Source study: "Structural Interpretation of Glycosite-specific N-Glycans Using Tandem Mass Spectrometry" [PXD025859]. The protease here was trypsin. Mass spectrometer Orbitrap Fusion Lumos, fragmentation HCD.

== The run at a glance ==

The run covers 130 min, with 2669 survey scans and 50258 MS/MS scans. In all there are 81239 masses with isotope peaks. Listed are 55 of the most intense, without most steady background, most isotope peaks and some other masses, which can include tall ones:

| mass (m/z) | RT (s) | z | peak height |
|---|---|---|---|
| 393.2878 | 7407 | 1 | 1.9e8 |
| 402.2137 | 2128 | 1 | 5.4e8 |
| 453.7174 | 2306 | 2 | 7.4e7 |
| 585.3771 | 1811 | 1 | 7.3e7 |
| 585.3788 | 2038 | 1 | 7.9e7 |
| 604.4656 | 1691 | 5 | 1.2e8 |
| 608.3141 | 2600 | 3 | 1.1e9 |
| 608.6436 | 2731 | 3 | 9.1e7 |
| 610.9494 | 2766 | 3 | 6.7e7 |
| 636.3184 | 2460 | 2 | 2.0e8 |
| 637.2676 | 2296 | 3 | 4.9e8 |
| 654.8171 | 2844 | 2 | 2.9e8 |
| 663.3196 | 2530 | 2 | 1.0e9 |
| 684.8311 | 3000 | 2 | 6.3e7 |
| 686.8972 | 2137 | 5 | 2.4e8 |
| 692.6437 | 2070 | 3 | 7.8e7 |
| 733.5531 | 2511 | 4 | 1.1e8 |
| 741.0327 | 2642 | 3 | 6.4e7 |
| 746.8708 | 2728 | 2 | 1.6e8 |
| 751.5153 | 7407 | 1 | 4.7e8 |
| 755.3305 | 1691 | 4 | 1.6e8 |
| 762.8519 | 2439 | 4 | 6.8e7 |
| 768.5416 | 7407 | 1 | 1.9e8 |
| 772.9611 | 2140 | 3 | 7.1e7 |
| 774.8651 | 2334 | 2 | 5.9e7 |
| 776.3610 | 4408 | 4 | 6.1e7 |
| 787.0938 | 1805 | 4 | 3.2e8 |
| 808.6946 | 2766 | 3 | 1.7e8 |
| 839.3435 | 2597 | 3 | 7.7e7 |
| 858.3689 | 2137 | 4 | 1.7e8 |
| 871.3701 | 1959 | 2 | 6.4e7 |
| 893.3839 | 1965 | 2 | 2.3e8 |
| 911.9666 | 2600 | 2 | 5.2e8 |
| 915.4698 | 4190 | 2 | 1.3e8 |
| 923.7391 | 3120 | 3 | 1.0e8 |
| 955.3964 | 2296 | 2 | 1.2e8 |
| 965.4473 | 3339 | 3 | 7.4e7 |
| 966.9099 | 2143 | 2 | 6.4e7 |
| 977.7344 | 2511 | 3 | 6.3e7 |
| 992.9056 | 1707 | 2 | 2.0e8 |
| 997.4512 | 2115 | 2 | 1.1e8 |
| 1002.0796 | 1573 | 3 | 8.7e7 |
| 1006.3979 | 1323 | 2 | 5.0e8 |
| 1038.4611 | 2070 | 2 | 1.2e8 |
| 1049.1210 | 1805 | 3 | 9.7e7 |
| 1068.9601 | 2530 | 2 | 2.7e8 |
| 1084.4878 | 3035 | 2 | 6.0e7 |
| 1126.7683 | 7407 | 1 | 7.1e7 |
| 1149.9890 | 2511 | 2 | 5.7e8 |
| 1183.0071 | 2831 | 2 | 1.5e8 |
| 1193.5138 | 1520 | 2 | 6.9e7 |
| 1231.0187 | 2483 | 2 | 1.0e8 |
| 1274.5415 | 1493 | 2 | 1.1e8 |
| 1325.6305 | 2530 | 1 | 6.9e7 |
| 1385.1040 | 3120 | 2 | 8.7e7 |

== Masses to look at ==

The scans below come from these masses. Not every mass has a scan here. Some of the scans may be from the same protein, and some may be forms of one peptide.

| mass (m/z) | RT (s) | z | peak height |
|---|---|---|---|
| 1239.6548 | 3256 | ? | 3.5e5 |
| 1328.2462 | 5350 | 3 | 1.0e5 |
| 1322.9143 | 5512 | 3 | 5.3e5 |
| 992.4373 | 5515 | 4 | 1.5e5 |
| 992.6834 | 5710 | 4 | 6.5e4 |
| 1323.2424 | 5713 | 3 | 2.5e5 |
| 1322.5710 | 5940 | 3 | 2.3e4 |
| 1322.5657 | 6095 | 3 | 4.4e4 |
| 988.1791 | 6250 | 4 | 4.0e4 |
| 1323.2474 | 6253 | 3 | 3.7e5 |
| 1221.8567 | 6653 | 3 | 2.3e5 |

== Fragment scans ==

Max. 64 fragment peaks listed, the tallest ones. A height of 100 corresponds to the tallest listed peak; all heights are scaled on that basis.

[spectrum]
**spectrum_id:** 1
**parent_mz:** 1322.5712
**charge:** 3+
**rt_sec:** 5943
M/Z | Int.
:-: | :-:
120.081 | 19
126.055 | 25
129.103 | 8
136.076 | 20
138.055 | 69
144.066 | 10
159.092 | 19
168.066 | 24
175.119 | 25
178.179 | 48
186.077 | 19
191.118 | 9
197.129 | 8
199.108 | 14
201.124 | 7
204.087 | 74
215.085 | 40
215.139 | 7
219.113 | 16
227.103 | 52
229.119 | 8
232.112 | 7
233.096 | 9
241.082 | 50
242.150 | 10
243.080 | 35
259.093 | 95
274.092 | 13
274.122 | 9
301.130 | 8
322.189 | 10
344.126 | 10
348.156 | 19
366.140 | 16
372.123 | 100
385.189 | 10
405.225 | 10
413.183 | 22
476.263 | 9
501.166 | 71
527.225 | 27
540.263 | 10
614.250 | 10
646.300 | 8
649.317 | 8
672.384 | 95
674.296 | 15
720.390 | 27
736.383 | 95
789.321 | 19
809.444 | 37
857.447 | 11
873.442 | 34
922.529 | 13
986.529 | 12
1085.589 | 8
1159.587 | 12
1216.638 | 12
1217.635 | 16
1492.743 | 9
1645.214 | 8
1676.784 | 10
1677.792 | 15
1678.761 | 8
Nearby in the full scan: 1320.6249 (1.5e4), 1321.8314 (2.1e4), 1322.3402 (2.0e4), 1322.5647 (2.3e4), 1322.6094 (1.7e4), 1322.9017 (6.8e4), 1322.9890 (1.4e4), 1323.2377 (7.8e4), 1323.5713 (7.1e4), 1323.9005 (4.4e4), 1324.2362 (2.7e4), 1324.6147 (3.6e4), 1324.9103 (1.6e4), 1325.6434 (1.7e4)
Interpreted peaks: 372.123 [b3] | 672.384 [y6-64] | 736.383 [y6] | 501.166 [b4] | 215.085 [a2] | 809.444 [y7-64] | 243.080 [b2] | 873.442 [y7] | 527.225 [PEWN internal] | 175.119 [y1] | 413.183 [PEW internal] | 136.076 [imm. Y] | 120.081 [imm. F] | 159.092 [imm. W] | 789.321 [PEWNFD internal] | 1217.635 [y10-64 isotope] | 1677.792 [y15-64 isotope] | 674.296 [PEWNF internal] | 922.529 [y8-64] | 986.529 [y8] | 1216.638 [y10-64] | 344.126 [a3] | 614.250 [b5] | 405.225 [y3-64] | 1676.784 [y15-64] | 322.189 [y2] | 540.263 [y4] | 476.263 [y4-64] | 1085.589 [y9-64]
Leading candidate: C[+39.9949]VEELPEWNFDGSSTFQSEGSNSDMYLHPVAM[+15.9949]FR
How sure: uncertain

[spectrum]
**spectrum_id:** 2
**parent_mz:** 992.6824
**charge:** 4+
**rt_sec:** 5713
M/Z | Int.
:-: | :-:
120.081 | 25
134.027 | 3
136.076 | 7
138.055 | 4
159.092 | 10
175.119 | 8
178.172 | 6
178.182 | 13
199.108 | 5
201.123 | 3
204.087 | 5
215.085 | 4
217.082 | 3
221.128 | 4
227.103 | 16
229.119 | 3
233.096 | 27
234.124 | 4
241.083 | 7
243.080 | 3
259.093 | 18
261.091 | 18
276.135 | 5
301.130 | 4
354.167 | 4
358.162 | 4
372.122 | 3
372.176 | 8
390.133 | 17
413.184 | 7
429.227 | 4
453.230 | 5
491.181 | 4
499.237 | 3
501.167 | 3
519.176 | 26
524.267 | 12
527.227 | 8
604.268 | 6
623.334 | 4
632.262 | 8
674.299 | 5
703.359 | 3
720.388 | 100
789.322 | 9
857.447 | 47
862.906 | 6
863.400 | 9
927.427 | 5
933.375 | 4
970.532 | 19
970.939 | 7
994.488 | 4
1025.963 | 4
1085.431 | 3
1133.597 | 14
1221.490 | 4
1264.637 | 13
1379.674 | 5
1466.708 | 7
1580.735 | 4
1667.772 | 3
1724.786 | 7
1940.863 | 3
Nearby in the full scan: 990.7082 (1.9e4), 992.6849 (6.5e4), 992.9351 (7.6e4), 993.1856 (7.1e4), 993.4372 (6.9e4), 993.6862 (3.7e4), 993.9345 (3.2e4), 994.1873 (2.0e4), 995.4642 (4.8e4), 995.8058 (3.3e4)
Interpreted peaks: nothing assigned
Leading candidate: unassigned

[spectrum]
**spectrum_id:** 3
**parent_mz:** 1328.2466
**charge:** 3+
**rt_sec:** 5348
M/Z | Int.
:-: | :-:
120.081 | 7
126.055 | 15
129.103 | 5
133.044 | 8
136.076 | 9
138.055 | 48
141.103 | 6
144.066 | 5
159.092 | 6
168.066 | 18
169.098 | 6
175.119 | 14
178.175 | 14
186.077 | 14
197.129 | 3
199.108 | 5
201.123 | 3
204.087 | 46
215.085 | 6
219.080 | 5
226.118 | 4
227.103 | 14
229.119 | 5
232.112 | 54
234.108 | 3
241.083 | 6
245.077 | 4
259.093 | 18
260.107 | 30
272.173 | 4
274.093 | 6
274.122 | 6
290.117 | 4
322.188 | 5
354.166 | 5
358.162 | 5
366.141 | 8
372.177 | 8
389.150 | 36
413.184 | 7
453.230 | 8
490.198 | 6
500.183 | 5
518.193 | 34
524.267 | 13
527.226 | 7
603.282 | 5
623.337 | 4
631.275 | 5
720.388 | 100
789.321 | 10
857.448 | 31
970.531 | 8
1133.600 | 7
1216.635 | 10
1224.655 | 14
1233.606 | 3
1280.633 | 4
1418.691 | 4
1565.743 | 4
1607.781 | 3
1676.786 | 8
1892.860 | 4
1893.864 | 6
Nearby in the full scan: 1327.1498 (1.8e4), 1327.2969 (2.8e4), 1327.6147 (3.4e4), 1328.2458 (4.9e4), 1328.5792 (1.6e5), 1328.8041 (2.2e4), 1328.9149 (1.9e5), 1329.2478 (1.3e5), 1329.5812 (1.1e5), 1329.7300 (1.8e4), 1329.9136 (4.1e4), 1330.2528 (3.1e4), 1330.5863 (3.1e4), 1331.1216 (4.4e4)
Interpreted peaks: 720.388 [y6] | 232.112 [a2] | 389.150 [b3] | 518.193 [b4] | 857.448 [y7] | 260.107 [b2] | 259.093 [EE internal] | 175.119 [y1] | 227.103 [PE internal] | 524.267 [y4] | 1216.635 [y10-64] | 789.321 [PEWNFD internal] | 136.076 [imm. Y] | 372.177 [EEL internal] | 970.531 [y8] | 133.044 [a1] | 1676.786 [y15-64] | 453.230 [y3] | 1133.600 [y9] | 413.184 [PEW internal] | 120.081 [imm. F] | 527.226 [PEWN internal] | 490.198 [a4] | 241.083 [EE-18 internal] | 1893.864 [y17-64 isotope] | 159.092 [imm. W] | 358.162 [VEE internal] | 354.166 [EEL-18 internal] | 229.119 [VE internal] | 322.188 [y2] | 500.183 [b4-18] | 603.282 [a5] | 631.275 [b5] | 199.108 [PE-28 internal] | 1280.633 [y10] | 1418.691 [y12-64] | 623.337 [y5] | 1892.860 [y17-64] | 201.123 [VE-28 internal] | 197.129 [PV internal]
Leading candidate: C[+57.0215]VEELPEWNFDGSSTFQSEGSNSDM[+15.9949]YLHPVAMFR
How sure: probable

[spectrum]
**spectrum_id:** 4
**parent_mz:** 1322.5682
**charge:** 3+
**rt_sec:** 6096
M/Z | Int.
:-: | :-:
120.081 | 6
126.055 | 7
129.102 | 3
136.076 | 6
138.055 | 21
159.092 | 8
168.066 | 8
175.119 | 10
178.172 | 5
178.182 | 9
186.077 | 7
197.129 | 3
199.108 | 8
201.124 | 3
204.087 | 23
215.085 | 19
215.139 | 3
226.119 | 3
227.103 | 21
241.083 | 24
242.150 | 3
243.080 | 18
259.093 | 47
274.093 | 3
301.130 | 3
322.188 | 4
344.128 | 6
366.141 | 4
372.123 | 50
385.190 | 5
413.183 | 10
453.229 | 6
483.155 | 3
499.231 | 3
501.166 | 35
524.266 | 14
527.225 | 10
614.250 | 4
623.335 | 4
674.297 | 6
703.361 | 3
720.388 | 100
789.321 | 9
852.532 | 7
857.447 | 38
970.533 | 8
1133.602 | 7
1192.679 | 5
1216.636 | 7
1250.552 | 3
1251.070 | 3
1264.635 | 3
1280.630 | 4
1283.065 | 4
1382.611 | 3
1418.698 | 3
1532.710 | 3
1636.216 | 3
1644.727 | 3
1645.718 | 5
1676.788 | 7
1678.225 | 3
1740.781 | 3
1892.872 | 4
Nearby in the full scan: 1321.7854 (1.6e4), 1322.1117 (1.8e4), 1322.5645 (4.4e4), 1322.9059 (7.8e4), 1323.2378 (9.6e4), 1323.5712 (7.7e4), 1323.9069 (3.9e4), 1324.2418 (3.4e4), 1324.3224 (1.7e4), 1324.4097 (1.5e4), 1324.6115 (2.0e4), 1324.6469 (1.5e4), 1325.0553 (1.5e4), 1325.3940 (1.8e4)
Interpreted peaks: 720.388 [y6] | 372.123 [b3] | 259.093 [EE internal] | 857.447 [y7] | 501.166 [b4] | 241.083 [EE-18 internal] | 227.103 [PE internal] | 215.085 [a2] | 243.080 [b2] | 524.266 [y4] | 175.119 [y1] | 413.183 [PEW internal] | 527.225 [PEWN internal] | 789.321 [PEWNFD internal] | 159.092 [imm. W] | 970.533 [y8] | 199.108 [PE-28 internal] | 1216.636 [y10-64] | 1676.788 [y15-64] | 1133.602 [y9] | 120.081 [imm. F] | 674.297 [PEWNF internal] | 453.229 [y3] | 136.076 [imm. Y] | 344.128 [a3] | 1280.630 [y10] | 614.250 [b5] | 1892.872 [y17-64] | 322.188 [y2] | 623.335 [y5] | 483.155 [b4-18] | 1418.698 [y12-64] | 197.129 [PV internal] | 703.361 [y6-17] | 1740.781 [y15] | 301.130 [WN internal]
Leading candidate: C[+39.9949]VEELPEWNFDGSSTFQSEGSNSDM[+15.9949]YLHPVAMFR
How sure: uncertain

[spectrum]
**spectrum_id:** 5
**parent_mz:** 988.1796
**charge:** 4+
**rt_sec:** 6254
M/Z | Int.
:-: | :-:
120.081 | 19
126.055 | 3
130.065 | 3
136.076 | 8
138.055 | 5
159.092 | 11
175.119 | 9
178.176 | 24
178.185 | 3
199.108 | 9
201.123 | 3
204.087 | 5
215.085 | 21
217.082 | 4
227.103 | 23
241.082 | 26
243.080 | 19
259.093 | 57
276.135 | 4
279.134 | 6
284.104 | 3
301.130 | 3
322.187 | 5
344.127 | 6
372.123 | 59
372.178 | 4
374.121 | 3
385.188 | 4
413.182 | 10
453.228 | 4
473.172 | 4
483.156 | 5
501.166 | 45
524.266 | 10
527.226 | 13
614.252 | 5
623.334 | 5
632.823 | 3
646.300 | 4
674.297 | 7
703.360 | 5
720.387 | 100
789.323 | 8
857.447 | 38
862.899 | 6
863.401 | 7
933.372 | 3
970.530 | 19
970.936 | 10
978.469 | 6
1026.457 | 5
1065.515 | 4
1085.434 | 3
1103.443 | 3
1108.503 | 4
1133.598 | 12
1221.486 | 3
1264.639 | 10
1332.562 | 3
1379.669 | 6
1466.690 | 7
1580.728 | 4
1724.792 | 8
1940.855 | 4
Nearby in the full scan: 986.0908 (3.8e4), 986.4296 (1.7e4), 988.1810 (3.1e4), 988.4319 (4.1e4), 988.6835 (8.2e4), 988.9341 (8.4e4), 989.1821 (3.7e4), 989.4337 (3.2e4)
Compared with scan 3, this peptide measures about 33.03 Da lighter. Recurring here: scan 3's y2, y3, y4, y5, y6, y7, y8 and y9.
Interpreted peaks: 720.387 [y6] | 372.123 [b3] | 259.093 [EE internal] | 501.166 [b4] | 857.447 [y7] | 241.082 [EE-18 internal] | 227.103 [PE internal] | 215.085 [a2] | 970.530 [y8] | 243.080 [b2] | 120.081 [imm. F] | 527.226 [PEWN internal] | 1133.598 [y9] | 159.092 [imm. W] | 524.266 [y4] | 413.182 [PEW internal] | 970.936 [y17^2] | 1264.639 [y10] | 175.119 [y1] | 199.108 [PE-28 internal] | 1724.792 [y15] | 789.323 [PEWNFD internal] | 136.076 [imm. Y] | 674.297 [PEWNF internal] | 863.401 [y15^2 isotope] | 1466.690 [y12] | 1379.669 [y11] | 344.127 [a3] | 862.899 [y15^2] | 614.252 [b5] | 483.156 [b4-18] | 623.334 [y5] | 1026.457 [y18-17^2] | 703.360 [y6-17] | 322.187 [y2] | 473.172 [a4] | 453.228 [y3] | 1940.855 [y17] | 217.082 [SE internal] | 276.135 [FQ internal] | 372.178 [EEL internal] | 1108.503 [y19^2] | 1580.728 [y13] | 301.130 [WN internal] | 632.823 [y10^2]
Leading candidate: C[+39.9949]VEELPEWNFDGSSTFQSEGSNSDMYLHPVAMFR
How sure: favoured

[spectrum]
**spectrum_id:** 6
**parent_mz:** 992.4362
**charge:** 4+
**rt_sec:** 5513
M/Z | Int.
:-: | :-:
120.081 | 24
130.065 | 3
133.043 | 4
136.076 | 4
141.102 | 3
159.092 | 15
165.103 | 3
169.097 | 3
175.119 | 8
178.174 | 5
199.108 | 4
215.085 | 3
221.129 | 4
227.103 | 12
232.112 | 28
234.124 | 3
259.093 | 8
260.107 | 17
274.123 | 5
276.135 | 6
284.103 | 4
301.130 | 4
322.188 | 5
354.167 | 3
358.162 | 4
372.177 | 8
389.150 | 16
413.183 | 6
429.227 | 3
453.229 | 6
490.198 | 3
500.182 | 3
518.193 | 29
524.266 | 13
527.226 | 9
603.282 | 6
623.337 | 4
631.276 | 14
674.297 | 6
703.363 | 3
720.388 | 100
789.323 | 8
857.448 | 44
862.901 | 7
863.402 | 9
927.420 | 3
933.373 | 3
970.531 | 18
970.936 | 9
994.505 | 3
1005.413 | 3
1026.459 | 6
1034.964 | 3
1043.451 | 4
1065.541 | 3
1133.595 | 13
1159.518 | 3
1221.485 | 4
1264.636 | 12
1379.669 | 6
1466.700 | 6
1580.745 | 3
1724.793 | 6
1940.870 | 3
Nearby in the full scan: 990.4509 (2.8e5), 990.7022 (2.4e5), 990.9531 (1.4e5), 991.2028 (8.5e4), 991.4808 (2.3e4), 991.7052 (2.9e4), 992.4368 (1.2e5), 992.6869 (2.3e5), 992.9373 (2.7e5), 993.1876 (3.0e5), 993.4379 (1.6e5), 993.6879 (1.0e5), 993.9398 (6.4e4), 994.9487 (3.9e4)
Compared with scan 3, the neutral mass is about 16.00 Da lighter. Recurring here: that scan's y2, y3, y4, y5, y6, y7, y8 and y9. Moved by the same mass: scan 3's y10 to 1264.636.
Interpreted peaks: 720.388 [y6] | 857.448 [y7] | 518.193 [b4] | 232.112 [a2] | 120.081 [imm. F] | 970.531 [y8] | 260.107 [b2] | 389.150 [b3] | 159.092 [imm. W] | 631.276 [b5] | 1133.595 [y9] | 524.266 [y4] | 227.103 [PE internal] | 1264.636 [y10] | 970.936 [y17^2] | 863.402 [y15^2 isotope] | 527.226 [PEWN internal] | 259.093 [EE internal] | 789.323 [PEWNFD internal] | 175.119 [y1] | 372.177 [EEL internal] | 862.901 [y15^2] | 1724.793 [y15] | 1026.459 [y18-17^2] | 603.282 [a5] | 276.135 [FQ internal] | 453.229 [y3] | 674.297 [PEWNF internal] | 1379.669 [y11] | 413.183 [PEW internal] | 1466.700 [y12] | 322.188 [y2] | 133.043 [a1] | 136.076 [imm. Y] | 199.108 [PE-28 internal] | 1043.451 [b8] | 301.130 [WN internal] | 358.162 [VEE internal] | 623.337 [y5] | 1940.870 [y17] | 500.182 [b4-18] | 490.198 [a4] | 927.420 [y16^2] | 1034.964 [y18^2] | 703.363 [y6-17] | 1580.745 [y13] | 429.227 [y7^2] | 354.167 [EEL-18 internal]
Leading candidate: C[+57.0215]VEELPEWNFDGSSTFQSEGSNSDMYLHPVAMFR
How sure: secure

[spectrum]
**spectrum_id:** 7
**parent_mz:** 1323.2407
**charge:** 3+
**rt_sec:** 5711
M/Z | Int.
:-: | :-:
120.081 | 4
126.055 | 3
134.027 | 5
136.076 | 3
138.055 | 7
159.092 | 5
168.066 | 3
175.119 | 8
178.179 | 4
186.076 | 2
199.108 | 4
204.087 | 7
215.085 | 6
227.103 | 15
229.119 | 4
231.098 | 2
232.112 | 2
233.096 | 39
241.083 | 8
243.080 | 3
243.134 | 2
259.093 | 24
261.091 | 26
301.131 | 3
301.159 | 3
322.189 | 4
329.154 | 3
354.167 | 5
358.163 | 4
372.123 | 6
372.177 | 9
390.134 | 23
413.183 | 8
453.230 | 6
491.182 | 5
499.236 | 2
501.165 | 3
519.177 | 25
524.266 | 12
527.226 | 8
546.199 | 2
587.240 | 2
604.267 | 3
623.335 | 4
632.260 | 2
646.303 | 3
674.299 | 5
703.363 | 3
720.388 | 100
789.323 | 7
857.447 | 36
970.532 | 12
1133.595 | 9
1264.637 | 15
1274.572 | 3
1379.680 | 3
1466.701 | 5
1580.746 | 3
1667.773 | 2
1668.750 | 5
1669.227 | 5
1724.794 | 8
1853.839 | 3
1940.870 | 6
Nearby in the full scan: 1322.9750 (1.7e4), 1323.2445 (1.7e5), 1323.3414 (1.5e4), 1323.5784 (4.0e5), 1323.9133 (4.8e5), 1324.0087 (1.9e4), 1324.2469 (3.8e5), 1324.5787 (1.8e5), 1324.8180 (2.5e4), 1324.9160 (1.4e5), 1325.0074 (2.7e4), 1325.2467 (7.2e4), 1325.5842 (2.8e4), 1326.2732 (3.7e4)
Interpreted peaks: nothing assigned
Leading candidate: unassigned

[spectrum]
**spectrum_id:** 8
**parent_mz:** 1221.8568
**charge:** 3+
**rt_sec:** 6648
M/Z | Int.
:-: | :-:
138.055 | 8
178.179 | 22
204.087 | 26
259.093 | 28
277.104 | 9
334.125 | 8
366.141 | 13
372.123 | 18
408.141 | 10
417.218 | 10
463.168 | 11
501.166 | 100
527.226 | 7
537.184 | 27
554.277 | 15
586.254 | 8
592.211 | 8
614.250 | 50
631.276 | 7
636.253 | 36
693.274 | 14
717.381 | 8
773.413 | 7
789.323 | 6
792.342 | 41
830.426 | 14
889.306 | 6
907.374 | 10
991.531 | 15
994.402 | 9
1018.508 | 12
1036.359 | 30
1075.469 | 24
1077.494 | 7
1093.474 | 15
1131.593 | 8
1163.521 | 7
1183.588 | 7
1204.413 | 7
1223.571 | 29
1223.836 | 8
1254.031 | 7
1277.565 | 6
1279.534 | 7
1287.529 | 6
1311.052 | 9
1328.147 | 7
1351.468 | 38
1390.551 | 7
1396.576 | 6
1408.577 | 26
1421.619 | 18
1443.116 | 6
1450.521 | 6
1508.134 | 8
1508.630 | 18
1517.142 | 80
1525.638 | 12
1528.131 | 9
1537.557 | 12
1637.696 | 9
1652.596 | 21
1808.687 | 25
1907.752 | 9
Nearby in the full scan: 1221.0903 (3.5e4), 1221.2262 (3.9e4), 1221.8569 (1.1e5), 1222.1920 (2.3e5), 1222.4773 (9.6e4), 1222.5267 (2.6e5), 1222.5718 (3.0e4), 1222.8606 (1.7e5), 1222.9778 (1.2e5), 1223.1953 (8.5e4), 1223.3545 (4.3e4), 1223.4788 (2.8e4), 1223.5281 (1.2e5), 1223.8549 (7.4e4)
Compared with scan 6, this peptide measures about 303.17 Da lighter. The peaks in common include scan 6's b5. Shifted by that mass: that scan's y6 to 417.218 (y4 here), y7 to 554.277 (y5 here), y9 to 830.426 (y7 here), y12 to 1163.521 (y10 here), y13 to 1277.565 (y11 here).
Interpreted peaks: 1517.142 [y27^2] | 1508.630 [y27-17^2] | 1421.619 [y13] | 554.277 [y5] | 830.426 [y7] | 417.218 [y4] | 1311.052 [y24^2] | 1637.696 [y15] | 1508.134 [y27-18^2] | 631.276 [b5] | 1163.521 [y10] | 527.226 [PEWN internal] | 1254.031 [y23^2] | 1287.529 [b10-17] | 1277.565 [y11] | 789.323 [PEWNFD internal]
Leading candidate: C[+57.0215]VEELPEWNFDGSSTFQSEGSNSDMYLHPVAM
How sure: probable

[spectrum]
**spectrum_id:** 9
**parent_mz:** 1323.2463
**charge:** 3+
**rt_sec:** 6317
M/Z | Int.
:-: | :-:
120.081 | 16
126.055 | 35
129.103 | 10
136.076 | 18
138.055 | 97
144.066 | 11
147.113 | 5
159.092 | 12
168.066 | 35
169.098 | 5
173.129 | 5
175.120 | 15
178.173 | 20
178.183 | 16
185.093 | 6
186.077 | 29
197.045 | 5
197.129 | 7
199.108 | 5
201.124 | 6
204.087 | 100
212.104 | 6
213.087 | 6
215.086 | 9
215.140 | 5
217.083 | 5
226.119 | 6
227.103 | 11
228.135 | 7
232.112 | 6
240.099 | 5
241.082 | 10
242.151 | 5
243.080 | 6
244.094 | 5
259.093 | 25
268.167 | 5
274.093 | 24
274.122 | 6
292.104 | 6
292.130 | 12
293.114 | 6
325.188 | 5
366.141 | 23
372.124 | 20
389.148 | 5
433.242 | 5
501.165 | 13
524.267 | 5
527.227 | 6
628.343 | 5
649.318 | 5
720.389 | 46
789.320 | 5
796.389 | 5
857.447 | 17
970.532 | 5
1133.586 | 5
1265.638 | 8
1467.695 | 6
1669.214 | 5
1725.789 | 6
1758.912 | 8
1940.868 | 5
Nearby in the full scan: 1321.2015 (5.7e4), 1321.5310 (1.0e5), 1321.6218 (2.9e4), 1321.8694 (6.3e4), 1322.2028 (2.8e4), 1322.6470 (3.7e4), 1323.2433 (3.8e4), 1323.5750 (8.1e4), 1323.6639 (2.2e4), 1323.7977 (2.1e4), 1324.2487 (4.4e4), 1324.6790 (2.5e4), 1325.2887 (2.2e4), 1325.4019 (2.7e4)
Interpreted peaks: 720.389 [y6] | 136.076 [imm. Y] | 857.447 [y7] | 120.081 [imm. F] | 175.120 [y1] | 159.092 [imm. W] | 232.112 [a2] | 970.532 [y8] | 1133.586 [y9] | 1669.214 [y29^2] | 389.148 [b3] | 1940.868 [y17] | 524.267 [y4]
Leading candidate: C[+57.0215]VEELPEWN[+0.9840]FDGSSTFQSEGSNSN[+0.9840]MYLHPVAMFR
How sure: outside chance
Next best: C[+57.0215]VEELPEWN[+0.9840]FDGSSTFQSEGSN[+0.9840]SNMYLHPVAMFR (outside chance); C[+57.0215]VEELPEWNFDGSSTFQ[+0.9840]SEGSNSN[+0.9840]MYLHPVAMFR (outside chance); C[+57.0215]VEELPEWNFDGSSTFQ[+0.9840]SEGSN[+0.9840]SNMYLHPVAMFR (outside chance)
The fragments leave the site open.

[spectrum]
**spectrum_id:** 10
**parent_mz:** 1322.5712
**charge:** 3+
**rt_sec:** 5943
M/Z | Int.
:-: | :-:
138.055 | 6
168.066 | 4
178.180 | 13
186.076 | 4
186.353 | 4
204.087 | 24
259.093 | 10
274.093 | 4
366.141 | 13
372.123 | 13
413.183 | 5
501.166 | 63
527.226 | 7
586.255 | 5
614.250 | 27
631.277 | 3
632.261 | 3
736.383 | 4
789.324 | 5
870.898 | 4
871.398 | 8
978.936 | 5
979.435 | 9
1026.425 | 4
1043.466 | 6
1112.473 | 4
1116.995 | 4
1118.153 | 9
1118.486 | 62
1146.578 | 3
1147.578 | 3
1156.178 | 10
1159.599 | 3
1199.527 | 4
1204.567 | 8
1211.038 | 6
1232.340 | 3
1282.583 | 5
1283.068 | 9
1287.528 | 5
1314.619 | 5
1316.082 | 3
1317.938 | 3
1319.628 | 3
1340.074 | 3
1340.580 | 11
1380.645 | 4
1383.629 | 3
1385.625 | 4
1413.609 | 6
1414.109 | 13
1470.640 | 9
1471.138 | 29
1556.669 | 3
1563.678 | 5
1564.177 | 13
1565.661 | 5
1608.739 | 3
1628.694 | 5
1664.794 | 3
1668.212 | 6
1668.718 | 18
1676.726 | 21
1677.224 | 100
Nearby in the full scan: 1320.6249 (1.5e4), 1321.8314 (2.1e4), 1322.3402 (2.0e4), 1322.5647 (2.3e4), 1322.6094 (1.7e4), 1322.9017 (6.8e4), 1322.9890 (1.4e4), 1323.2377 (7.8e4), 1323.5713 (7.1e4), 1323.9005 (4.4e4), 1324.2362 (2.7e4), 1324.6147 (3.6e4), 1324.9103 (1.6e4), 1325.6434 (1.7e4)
Interpreted peaks: 501.166 [b4] | 1471.138 [y26^2 isotope] | 614.250 [b5] | 1676.726 [y29^2] | 1668.718 [y29-17^2 isotope] | 1564.177 [y27^2 isotope] | 372.123 [b3] | 1414.109 [y25^2 isotope] | 979.435 [y17^2 isotope] | 1470.640 [y26^2] | 871.398 [y15^2 isotope] | 527.226 [PEWN internal] | 1413.609 [y25^2] | 1668.212 [y29-17^2] | 978.936 [y17^2] | 1287.528 [b10] | 789.324 [PEWNFD internal] | 413.183 [PEW internal] | 586.255 [a5] | 1563.678 [y27^2] | 1026.425 [b8] | 870.898 [y15^2] | 736.383 [y6] | 1340.074 [y24^2]
Leading candidate: C[+39.9949]VEELPEWNFDGSSTFQSEGSNSDMYLHPVAM[+15.9949]FR
How sure: outside chance

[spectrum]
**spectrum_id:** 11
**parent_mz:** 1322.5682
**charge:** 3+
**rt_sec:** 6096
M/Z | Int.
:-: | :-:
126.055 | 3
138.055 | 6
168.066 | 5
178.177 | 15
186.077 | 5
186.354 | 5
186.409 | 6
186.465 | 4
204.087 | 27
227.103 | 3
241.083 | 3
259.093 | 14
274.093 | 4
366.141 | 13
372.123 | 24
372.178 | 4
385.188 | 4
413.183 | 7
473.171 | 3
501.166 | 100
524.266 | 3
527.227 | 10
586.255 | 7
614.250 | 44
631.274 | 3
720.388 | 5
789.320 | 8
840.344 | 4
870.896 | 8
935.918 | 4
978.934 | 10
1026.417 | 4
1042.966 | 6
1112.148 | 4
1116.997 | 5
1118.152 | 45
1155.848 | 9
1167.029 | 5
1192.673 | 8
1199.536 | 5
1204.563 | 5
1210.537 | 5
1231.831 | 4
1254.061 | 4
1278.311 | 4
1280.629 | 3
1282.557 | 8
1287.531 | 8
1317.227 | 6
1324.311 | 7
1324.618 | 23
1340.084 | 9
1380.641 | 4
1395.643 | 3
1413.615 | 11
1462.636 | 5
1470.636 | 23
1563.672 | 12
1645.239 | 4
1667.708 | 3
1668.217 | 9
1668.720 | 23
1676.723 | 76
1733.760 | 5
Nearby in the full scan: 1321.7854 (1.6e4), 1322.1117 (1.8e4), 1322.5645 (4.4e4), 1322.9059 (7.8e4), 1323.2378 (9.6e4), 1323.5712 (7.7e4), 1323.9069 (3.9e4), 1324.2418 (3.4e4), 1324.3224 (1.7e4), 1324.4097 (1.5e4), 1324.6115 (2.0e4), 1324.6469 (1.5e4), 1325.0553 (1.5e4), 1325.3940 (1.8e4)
Compared with scan 3, the neutral mass is about 17.04 Da lighter. Shared peaks include scan 3's y4, y6 and y10. Shifted by that mass: that scan's b3 to 372.123, b4 to 501.166, b5 to 614.250.
Interpreted peaks: 501.166 [b4] | 1676.723 [y29^2] | 614.250 [b5] | 372.123 [b3] | 1668.720 [y29-17^2 isotope] | 1470.636 [y26^2] | 259.093 [EE internal] | 1563.672 [y27^2] | 1413.615 [y25^2] | 527.227 [PEWN internal] | 978.934 [y17^2] | 1668.217 [y29-17^2] | 1340.084 [y24^2] | 1282.557 [y23^2] | 870.896 [y15^2] | 789.320 [PEWNFD internal] | 1287.531 [b10] | 586.255 [a5] | 413.183 [PEW internal] | 1042.966 [y18^2] | 720.388 [y6] | 1210.537 [y21^2] | 1167.029 [y20^2] | 1026.417 [b8] | 840.344 [b7] | 372.178 [EEL internal] | 1254.061 [y22^2] | 1667.708 [y29-18^2] | 1280.629 [y10] | 524.266 [y4] | 227.103 [PE internal] | 241.083 [EE-18 internal] | 473.171 [a4]
Leading candidate: C[+39.9949]VEELPEWNFDGSSTFQSEGSNSDM[+15.9949]YLHPVAMFR
How sure: favoured

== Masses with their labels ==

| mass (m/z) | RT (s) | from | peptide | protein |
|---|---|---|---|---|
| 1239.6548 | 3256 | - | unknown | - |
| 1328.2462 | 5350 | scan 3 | C[+57.0215]VEELPEWNFDGSSTFQSEGSNSDM[+15.9949]YLHPVAMFR | Glul |
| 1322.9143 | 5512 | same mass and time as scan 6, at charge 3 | C[+57.0215]VEELPEWNFDGSSTFQSEGSNSDMYLHPVAMFR | Glul |
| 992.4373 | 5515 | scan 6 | C[+57.0215]VEELPEWNFDGSSTFQSEGSNSDMYLHPVAMFR | Glul |
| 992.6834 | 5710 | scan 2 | unknown | - |
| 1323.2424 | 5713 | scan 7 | unknown | - |
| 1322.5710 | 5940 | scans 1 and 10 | C[+39.9949]VEELPEWNFDGSSTFQSEGSNSDMYLHPVAM[+15.9949]FR (only a guess) | Glul, if the peptide is right |
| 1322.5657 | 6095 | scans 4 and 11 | C[+39.9949]VEELPEWNFDGSSTFQSEGSNSDM[+15.9949]YLHPVAMFR (uncertain) | Glul, if the peptide is right |
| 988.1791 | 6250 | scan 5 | C[+39.9949]VEELPEWNFDGSSTFQSEGSNSDMYLHPVAMFR (uncertain) | Glul, if the peptide is right |
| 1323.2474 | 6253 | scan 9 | C[+57.0215]VEELPEWN[+0.9840]FDGSSTFQSEGSNSN[+0.9840]MYLHPVAMFR (only a guess) | a variant or close relative of Glul, if the peptide is right |
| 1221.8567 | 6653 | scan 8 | C[+57.0215]VEELPEWNFDGSSTFQSEGSNSDMYLHPVAM | Glul |

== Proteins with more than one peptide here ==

- Scans 3, 6 and 8: 2 peptides of Glutamine synthetase (Glul, P15105). These scans cover residues 53-86 of its 373 residues. Scans 1, 4, 5, 9, 10 and 11 may belong here too.